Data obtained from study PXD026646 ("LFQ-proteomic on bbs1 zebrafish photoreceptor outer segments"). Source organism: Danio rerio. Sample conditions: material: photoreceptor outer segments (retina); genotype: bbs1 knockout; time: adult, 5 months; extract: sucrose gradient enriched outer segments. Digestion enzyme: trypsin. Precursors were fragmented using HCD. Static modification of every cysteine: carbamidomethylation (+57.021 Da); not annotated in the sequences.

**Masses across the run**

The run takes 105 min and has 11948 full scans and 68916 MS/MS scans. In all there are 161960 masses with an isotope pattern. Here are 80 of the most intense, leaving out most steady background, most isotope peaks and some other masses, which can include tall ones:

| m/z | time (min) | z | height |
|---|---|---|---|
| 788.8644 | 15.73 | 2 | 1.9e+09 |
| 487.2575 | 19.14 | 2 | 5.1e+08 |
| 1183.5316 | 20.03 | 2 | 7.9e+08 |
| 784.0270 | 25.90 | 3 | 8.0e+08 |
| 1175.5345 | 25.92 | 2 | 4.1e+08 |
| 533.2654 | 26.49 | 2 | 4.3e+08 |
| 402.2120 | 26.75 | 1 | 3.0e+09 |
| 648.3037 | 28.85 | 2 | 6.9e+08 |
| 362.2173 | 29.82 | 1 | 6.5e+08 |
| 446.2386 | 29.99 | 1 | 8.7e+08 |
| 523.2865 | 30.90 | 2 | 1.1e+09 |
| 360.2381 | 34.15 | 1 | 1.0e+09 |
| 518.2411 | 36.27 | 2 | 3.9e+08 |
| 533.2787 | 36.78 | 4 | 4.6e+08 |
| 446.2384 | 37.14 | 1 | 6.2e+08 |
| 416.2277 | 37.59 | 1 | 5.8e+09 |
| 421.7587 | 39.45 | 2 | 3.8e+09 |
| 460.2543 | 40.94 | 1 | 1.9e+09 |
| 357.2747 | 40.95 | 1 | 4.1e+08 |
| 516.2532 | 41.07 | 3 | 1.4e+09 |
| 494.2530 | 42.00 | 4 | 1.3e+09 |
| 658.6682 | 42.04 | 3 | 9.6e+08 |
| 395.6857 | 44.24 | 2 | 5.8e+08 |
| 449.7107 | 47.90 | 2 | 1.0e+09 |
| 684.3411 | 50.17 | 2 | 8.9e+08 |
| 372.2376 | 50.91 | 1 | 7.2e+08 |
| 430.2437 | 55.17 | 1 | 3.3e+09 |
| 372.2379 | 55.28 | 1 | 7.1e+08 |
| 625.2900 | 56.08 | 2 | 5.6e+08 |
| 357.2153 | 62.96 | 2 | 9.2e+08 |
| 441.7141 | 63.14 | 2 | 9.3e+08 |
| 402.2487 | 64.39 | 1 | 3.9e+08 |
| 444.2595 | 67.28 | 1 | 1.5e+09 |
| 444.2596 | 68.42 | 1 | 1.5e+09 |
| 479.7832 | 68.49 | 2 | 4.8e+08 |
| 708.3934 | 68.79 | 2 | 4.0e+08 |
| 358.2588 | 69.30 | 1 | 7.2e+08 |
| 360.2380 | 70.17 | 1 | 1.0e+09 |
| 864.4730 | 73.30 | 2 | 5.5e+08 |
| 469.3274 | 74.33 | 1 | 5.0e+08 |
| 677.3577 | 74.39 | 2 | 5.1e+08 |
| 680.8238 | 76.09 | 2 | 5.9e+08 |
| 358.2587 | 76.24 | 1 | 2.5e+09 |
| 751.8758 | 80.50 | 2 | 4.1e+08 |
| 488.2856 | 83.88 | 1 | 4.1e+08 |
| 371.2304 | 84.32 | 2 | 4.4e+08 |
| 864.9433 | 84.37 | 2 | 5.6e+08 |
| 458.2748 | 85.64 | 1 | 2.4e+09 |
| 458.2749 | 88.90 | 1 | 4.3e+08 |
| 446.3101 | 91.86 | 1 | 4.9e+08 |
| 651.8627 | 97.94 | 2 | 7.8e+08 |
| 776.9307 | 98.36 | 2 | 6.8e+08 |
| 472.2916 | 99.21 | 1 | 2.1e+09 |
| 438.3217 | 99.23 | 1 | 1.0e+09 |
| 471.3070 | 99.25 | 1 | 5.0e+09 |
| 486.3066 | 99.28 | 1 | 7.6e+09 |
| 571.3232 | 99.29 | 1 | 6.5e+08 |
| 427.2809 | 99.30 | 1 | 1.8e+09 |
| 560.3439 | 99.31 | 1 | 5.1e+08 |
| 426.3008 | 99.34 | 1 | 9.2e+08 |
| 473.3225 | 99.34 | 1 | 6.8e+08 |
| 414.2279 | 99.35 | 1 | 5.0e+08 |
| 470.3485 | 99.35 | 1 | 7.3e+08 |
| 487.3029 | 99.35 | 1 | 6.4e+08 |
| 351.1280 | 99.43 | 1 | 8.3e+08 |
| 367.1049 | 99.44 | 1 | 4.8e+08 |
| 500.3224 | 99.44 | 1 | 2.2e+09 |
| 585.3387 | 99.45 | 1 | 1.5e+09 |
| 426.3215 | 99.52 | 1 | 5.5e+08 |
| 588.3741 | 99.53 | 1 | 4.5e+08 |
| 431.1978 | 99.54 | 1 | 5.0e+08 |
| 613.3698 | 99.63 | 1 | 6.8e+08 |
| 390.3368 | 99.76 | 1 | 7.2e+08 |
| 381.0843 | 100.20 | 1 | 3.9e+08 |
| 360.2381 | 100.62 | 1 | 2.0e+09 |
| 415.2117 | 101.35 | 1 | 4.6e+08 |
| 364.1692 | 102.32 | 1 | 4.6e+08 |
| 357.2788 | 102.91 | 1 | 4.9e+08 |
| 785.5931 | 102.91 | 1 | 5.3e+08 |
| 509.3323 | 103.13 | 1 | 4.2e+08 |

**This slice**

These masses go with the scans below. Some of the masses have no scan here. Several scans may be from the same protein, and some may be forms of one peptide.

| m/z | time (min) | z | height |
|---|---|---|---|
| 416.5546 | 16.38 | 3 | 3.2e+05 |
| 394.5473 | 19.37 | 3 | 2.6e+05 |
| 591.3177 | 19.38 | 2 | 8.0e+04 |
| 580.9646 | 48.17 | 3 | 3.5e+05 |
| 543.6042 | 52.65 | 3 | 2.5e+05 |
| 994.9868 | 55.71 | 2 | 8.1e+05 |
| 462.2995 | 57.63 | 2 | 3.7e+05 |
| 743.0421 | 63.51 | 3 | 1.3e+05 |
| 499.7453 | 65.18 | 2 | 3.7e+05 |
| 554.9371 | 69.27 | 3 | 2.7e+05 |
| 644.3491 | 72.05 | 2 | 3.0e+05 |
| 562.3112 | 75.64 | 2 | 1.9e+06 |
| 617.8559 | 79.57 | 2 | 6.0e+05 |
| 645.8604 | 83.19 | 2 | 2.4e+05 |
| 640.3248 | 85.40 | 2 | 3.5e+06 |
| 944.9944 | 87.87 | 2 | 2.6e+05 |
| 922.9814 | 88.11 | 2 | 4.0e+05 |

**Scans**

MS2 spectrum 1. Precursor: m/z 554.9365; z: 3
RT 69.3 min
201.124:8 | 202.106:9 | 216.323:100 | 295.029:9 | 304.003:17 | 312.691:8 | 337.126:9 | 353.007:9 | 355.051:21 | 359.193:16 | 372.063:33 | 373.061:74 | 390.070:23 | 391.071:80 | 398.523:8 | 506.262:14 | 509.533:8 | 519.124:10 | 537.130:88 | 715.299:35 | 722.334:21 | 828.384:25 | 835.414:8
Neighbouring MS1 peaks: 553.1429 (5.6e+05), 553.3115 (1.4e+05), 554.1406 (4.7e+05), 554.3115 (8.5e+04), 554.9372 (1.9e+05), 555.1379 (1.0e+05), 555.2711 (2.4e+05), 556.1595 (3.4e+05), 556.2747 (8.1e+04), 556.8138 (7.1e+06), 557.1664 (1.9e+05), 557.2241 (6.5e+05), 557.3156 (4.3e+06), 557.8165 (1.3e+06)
Assigned peaks:
359.193: y3
506.262: y4
722.334: y6
835.414: y7
715.299: b6
828.384: b7
Interpretation: DRVNDDLLSEFPDK (moderate); else DRVNDDLISEFPDK (very low)
These differ only by I and L, which have the same mass.
Protein: Disks large homolog 4 (dlg4, Q6R005) (or a close relative)

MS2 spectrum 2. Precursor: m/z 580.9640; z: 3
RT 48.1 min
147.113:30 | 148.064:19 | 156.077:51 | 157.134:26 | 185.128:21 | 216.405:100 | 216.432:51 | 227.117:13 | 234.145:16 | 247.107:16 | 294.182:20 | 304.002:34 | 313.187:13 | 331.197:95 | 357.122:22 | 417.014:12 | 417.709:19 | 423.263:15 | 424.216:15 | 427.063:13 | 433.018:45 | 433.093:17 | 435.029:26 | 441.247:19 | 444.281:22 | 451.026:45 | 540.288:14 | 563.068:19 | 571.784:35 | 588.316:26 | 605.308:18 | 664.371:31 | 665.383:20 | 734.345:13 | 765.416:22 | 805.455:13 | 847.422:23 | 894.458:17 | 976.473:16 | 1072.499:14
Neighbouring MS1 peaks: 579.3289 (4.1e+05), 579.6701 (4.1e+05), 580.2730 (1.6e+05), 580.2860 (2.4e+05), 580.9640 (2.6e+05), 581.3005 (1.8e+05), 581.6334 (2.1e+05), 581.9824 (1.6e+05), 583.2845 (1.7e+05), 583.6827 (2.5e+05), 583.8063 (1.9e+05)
Assigned peaks:
147.113: y1
234.145: y2
331.197: y3
444.281: y4
664.371: y6
765.416: y7
894.458: y8
185.128: b2
605.308: b6
847.422: b8
424.216: b8 2+
976.473: b9
313.187: y3-H2O
157.134: a2
Interpretation: LAPHGELEETGYIPSK (very high)
Protein: Disks large homolog 4 (dlg4, Q6R005)

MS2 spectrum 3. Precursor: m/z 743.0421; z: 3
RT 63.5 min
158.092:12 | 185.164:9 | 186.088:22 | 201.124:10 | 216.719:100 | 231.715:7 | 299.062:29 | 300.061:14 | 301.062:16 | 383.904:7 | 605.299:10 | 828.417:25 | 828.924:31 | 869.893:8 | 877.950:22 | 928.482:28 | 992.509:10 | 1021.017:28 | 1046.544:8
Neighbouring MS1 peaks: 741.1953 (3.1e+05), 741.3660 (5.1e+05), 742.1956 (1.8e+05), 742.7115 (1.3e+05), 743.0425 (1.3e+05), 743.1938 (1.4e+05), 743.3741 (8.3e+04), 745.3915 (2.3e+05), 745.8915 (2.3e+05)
Assigned peaks:
828.417: y13 2+
877.950: y14 2+
928.482: y15 2+
992.509: y16 2+
1021.017: y17 2+
186.088: b2
158.092: a2
828.924: y13 2+ 13C
Interpretation: NAGQTVTIITQYRPEEYSR isolated at M+1 (high)
Protein: Disks large homolog 4 (dlg4, Q6R005)

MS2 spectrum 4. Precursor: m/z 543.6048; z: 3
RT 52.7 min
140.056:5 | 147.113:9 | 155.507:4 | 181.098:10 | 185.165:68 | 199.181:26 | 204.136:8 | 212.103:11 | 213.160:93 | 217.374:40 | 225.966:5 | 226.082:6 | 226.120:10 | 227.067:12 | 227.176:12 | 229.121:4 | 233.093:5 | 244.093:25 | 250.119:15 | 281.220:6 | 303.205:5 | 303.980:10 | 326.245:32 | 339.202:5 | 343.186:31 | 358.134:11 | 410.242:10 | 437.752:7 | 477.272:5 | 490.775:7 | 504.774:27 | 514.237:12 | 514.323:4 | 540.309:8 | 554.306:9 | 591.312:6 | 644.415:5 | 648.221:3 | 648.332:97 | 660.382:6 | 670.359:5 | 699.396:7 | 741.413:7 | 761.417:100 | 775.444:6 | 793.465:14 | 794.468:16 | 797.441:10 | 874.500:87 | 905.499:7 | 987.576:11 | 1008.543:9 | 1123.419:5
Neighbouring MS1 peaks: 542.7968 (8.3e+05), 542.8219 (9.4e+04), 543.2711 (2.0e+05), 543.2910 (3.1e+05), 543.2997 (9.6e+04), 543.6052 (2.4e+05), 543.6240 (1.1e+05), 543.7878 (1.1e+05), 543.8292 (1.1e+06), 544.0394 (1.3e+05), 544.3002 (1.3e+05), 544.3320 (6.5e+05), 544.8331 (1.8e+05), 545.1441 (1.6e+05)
Assigned peaks: nothing assigned
Interpretation: not identified

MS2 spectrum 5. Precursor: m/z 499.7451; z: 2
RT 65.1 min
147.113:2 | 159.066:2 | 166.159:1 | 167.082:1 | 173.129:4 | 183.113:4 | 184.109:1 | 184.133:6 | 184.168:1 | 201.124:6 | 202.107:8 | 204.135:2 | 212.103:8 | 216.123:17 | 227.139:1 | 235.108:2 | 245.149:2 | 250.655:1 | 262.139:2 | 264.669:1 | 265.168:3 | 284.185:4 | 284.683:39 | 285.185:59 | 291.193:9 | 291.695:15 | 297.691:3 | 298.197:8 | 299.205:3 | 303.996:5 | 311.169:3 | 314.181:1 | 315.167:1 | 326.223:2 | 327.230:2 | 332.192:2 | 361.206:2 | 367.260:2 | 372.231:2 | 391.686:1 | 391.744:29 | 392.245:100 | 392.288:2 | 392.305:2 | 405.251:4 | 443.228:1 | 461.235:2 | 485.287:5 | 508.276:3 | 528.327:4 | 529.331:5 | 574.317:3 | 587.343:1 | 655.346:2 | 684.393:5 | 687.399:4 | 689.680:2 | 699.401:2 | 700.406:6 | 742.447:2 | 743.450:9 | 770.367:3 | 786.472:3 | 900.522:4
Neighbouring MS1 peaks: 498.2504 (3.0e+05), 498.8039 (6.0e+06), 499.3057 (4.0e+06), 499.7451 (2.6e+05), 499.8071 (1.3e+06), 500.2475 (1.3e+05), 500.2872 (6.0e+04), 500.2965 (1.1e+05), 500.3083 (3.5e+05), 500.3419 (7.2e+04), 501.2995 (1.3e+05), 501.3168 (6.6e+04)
Assigned peaks:
147.113: y1
262.139: y2
361.206: y3
508.276: y4
655.346: y5
770.367: y6
201.124: a2
Interpretation: EVDFFVDK (high)
Protein: Coatomer subunit delta (arcn1b, Q7ZU89)

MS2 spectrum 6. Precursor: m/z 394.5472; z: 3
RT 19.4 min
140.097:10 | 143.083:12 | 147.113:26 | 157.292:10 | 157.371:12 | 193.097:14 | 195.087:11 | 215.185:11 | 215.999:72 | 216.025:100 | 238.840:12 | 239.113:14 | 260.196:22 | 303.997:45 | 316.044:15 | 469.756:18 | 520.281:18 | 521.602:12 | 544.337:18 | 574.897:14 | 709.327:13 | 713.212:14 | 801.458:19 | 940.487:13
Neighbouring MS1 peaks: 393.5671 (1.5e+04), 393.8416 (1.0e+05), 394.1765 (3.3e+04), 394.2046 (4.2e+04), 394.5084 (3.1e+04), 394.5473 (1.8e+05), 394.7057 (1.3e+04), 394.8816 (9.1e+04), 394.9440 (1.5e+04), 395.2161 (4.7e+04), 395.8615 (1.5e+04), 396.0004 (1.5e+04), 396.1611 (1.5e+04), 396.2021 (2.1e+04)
Assigned peaks:
147.113: y1
260.196: y2
544.337: y6
801.458: y8
469.756: y9 2+
520.281: y10 2+
143.083: b2
709.327: b7
Interpretation: AATHEQAAAALK (very high)
Protein: a variant or close relative of Disks large homolog 4 (dlg4, Q6R005)

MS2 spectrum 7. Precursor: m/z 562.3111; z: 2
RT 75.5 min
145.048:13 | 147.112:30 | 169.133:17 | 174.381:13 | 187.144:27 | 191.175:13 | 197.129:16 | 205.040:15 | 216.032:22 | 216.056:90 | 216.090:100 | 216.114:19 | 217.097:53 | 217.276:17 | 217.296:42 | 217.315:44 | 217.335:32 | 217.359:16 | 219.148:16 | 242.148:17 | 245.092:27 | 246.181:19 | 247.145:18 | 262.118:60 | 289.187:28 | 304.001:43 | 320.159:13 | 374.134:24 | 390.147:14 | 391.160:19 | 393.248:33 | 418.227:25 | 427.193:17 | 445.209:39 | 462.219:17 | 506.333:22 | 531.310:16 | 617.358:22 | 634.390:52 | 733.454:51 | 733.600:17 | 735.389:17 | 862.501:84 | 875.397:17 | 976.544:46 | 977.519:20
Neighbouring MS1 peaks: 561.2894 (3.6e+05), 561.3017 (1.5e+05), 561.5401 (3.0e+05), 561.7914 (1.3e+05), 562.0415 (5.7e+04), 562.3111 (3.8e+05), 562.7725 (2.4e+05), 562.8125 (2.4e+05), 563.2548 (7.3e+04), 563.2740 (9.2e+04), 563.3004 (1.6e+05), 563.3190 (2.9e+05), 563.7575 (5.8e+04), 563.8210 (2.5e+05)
Assigned peaks:
147.112: y1
246.181: y2
393.248: y3
506.333: y4
634.390: y5
733.454: y6
862.501: y7
976.544: y8
262.118: b2
391.160: b3
245.092: b2-NH3
374.134: b3-NH3
Interpretation: FNEVQLFVK (very high)
Protein: FUN14 domain-containing protein 2 (fundc2, A0A0R4ITL8)

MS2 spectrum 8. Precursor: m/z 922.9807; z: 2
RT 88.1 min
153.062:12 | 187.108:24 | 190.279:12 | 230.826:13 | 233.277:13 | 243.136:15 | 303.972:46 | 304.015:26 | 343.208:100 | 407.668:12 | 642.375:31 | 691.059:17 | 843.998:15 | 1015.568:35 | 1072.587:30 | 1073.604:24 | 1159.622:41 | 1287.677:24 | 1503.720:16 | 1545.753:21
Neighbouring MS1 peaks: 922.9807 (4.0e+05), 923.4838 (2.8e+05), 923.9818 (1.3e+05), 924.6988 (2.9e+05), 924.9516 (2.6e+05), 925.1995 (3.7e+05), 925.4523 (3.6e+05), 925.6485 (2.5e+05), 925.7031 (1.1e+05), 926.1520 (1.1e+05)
Assigned peaks:
343.208: y3
642.375: y5
1015.568: y8
1072.587: y9
1159.622: y10
1287.677: y11
1545.753: y13
187.108: b2
Interpretation: SVIEEQSGPYIWIPAR (very high)
Protein: Disks large homolog 4 (dlg4, Q6R005)

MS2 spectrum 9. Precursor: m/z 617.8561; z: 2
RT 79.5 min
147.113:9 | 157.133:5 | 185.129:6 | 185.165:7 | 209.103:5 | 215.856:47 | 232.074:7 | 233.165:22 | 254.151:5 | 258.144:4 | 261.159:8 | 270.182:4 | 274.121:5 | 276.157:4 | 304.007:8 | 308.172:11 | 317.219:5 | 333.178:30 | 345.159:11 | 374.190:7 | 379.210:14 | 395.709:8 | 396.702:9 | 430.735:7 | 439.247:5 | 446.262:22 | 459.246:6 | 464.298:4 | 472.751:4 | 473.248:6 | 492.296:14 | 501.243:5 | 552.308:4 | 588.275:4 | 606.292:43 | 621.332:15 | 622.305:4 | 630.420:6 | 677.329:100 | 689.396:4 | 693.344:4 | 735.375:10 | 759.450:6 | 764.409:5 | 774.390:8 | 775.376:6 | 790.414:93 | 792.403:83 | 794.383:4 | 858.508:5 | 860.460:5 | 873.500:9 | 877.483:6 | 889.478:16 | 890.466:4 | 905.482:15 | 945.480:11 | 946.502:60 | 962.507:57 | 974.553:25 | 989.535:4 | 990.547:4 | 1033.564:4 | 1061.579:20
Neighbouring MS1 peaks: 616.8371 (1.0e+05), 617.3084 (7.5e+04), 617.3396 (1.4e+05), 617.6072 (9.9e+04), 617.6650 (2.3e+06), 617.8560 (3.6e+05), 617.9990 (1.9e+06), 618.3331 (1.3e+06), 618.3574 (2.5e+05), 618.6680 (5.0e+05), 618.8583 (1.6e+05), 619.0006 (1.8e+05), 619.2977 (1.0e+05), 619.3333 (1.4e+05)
Assigned peaks:
147.113: y1
317.219: y3
630.420: y6
873.500: y8
974.553: y9
261.159: b2
552.308: y10-H2O 2+
588.275: b5-NH3
233.165: a2
Interpretation: LFTNESLIGLK (high)
Protein: Coatomer subunit delta (arcn1b, Q7ZU89)
Likely also present: VAHALENGLGVIACIGEK (3+), giving y2 276.157, b3 308.172, y3 333.178, b4 379.210, y4 446.262, b5 492.296, y5 606.292, b6 621.332, y6 677.329, b7 735.375, y7 790.414, b8 792.403, y8 889.478, b9 905.482, y9 946.502, b10 962.507, b11 1061.579

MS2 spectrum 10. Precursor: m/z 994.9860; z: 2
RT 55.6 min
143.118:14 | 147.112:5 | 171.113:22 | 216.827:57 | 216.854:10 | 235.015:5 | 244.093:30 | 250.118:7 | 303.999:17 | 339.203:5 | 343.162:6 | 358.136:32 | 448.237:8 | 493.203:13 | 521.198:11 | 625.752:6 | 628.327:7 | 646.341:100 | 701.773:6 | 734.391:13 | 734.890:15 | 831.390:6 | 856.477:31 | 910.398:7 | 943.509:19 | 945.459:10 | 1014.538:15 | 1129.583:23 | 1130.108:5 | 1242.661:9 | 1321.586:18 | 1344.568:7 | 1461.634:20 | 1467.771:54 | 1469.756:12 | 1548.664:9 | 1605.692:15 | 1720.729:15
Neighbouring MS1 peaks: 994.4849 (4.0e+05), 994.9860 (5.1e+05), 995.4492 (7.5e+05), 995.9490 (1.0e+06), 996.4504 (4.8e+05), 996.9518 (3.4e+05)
Assigned peaks: nothing assigned
Interpretation: no reliable match

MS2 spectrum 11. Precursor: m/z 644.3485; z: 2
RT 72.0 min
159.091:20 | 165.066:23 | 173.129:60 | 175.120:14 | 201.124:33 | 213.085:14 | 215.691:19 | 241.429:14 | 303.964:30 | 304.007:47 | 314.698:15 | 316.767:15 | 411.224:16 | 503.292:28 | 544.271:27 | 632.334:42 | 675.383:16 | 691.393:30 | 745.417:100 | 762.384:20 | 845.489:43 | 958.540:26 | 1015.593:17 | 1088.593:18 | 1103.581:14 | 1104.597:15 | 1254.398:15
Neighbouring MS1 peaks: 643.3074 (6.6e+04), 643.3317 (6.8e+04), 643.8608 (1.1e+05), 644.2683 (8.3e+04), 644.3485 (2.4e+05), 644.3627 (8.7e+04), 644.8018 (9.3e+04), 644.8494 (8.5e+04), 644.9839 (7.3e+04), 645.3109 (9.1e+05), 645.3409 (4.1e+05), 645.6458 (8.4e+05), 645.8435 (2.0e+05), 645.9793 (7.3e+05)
Assigned peaks:
175.120: y1
503.292: y4
632.334: y5
745.417: y6
958.540: y8
201.124: b2
173.129: a2
Interpretation: SLENVLEINTR (very high)
Protein: a variant or close relative of Disks large homolog 4 (dlg4, Q6R005)

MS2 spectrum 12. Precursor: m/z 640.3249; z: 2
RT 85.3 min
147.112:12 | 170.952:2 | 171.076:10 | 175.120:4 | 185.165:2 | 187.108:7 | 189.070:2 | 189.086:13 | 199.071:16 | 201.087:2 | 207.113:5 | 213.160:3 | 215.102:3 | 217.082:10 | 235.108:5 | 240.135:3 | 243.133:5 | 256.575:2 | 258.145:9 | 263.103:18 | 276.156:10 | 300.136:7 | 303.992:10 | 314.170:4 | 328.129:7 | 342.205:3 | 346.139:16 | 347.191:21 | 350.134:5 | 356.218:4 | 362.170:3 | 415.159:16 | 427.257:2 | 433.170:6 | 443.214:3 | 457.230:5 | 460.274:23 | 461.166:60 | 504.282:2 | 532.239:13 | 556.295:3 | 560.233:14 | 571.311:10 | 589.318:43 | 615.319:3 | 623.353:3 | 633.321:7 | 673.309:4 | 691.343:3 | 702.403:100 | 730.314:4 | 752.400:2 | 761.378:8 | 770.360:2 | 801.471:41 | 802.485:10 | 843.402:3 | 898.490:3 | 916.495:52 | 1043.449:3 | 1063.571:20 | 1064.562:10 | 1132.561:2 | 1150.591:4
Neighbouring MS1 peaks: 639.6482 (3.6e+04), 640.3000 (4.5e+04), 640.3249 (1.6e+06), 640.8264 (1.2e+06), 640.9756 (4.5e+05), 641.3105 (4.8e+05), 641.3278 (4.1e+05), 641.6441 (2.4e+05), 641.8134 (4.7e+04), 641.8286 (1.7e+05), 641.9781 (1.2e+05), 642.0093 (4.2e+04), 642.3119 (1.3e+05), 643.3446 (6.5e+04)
Assigned peaks:
147.112: y1
276.156: y2
347.191: y3
460.274: y4
589.318: y5
702.403: y6
801.471: y7
916.495: y8
1063.571: y9
1150.591: y10
217.082: b2
258.145: y2-H2O
571.311: y5-H2O
898.490: y8-H2O
199.071: b2-H2O
346.139: b3-H2O
461.166: b4-H2O
560.233: b5-H2O
673.309: b6-H2O
189.086: a2
185.165: internal VL-CO
187.108: internal DV-CO
201.087: internal AE
207.113: internal SF-CO
213.160: internal VL
215.102: internal DV
235.108: internal SF
243.133: internal LE
263.103: internal FD
314.170: internal ELA
350.134: internal SFD
356.218: internal LEL
362.170: internal FDV
427.257: internal LELA
443.214: internal ELAE
457.230: internal DVLE
Interpretation: ESFDVLELAEK (very high)
Protein: FUN14 domain-containing protein 2 (fundc2, A0A0R4ITL8)

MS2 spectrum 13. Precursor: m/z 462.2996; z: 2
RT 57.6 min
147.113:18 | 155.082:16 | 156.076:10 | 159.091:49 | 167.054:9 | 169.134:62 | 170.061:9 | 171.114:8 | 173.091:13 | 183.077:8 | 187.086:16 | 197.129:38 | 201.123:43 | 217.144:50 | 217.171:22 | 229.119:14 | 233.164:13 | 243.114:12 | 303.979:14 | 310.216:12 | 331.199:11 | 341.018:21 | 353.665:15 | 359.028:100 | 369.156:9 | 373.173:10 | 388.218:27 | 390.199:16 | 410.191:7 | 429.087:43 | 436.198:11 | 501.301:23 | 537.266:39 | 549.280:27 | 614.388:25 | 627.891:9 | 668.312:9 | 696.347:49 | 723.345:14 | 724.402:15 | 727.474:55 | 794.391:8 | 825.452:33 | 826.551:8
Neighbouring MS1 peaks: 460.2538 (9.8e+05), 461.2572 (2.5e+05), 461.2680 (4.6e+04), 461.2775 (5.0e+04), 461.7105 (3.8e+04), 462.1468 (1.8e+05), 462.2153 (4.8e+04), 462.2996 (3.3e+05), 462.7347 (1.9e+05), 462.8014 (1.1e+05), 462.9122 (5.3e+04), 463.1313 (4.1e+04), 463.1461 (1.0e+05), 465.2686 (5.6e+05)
Assigned peaks:
147.113: y1
331.199: y3
388.218: y4
501.301: y5
614.388: y6
727.474: y7
826.551: y8
197.129: b2
310.216: b3
169.134: a2
Interpretation: PVIILGPSK (very high)
Protein: Disks large homolog 4 (dlg4, Q6R005)

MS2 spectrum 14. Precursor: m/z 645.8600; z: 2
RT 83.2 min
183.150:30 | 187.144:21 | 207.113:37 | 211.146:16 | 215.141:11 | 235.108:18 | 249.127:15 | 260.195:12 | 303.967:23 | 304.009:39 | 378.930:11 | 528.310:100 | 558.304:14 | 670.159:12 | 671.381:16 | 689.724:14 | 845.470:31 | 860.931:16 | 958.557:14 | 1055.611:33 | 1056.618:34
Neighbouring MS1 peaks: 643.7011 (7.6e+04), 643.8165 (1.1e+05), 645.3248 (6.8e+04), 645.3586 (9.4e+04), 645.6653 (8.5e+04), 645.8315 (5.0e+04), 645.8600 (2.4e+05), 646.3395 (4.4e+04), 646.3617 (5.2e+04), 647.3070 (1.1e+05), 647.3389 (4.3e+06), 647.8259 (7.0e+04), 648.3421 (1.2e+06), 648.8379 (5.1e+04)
Assigned peaks:
260.195: y2
845.470: y8
958.557: y9
1055.611: y10
528.310: y10 2+
235.108: b2
207.113: a2
183.150: internal PL-CO
211.146: internal PL
1056.618: y10 13C
Interpretation: SFPLNSDLGVLK isolated at M+1 (high)
Protein: Coatomer subunit delta (arcn1b, Q7ZU89)

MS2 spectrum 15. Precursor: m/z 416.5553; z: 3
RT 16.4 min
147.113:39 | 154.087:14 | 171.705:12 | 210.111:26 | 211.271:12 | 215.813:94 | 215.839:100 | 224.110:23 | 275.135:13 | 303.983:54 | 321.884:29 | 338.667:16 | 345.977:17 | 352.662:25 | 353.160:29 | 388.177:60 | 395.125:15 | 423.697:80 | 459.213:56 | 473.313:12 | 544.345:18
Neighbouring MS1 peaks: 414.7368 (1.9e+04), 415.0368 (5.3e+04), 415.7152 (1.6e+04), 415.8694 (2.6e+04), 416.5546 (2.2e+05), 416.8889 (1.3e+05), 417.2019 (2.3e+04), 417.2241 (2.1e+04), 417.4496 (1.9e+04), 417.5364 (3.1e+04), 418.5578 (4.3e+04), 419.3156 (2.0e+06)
Assigned peaks:
147.113: y1
473.313: y5
544.345: y6
224.110: b4 2+
352.662: b6 2+
388.177: b7 2+
423.697: b8 2+
459.213: b9 2+
Interpretation: HATHEQAAAALK (high)
Protein: Disks large homolog 4 (dlg4, Q6R005)

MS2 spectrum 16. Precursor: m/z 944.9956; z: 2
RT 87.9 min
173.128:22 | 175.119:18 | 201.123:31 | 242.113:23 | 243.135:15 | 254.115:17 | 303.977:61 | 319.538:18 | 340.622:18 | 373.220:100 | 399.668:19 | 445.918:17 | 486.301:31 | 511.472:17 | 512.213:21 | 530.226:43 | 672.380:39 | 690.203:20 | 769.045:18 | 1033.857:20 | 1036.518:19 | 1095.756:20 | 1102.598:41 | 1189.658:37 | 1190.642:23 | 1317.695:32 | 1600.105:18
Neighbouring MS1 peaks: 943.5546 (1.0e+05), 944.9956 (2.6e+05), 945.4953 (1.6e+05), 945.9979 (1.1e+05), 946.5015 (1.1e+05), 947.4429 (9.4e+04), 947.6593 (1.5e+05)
Assigned peaks:
175.119: y1
373.220: y3
486.301: y4
672.380: y5
1102.598: y9
1189.658: y10
1317.695: y11
201.123: b2
173.128: a2
242.113: internal SGP
243.135: internal IE
Interpretation: TVIEEQSGPYIWIPTR (very high)
Protein: a variant or close relative of Disks large homolog 4 (dlg4, Q6R005)

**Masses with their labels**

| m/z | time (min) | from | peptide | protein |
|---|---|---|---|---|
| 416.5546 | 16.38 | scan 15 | HATHEQAAAALK | dlg4 |
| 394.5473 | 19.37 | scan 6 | AATHEQAAAALK | a variant or close relative of dlg4 |
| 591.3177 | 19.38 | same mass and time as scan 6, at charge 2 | AATHEQAAAALK | a variant or close relative of dlg4 |
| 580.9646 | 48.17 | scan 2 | LAPHGELEETGYIPSK | dlg4 |
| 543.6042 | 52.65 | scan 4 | unknown | - |
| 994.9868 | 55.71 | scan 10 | unknown | - |
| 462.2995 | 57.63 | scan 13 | PVIILGPSK | dlg4 |
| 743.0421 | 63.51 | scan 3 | NAGQTVTIITQYRPEEYSR isolated at M+1 | dlg4 |
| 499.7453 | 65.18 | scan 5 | EVDFFVDK | arcn1b |
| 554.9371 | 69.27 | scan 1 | DRVNDDLLSEFPDK (I or L uncertain) | dlg4 (or a close relative) |
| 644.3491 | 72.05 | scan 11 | SLENVLEINTR | a variant or close relative of dlg4 |
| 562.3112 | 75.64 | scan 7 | FNEVQLFVK | fundc2 |
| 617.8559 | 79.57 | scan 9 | LFTNESLIGLK | arcn1b |
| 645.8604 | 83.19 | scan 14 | SFPLNSDLGVLK isolated at M+1 | arcn1b |
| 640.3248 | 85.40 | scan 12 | ESFDVLELAEK | fundc2 |
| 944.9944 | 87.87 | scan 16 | TVIEEQSGPYIWIPTR | a variant or close relative of dlg4 |
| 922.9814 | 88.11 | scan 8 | SVIEEQSGPYIWIPAR | dlg4 |

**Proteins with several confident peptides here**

- Scans 1, 2, 3, 6, 8, 11, 13, 15 and 16: 9 peptides of Disks large homolog 4 (dlg4, Q6R005) or of its close relatives.
- Scans 5, 9 and 14: 3 peptides of Coatomer subunit delta (arcn1b, Q7ZU89). These scans cover residues 233-240, 336-346 and 351-362 of its 512 residues.
- Scans 7 and 12: 2 peptides of FUN14 domain-containing protein 2 (fundc2, A0A0R4ITL8). These scans cover residues 5-15 and 120-128 of its 147 residues.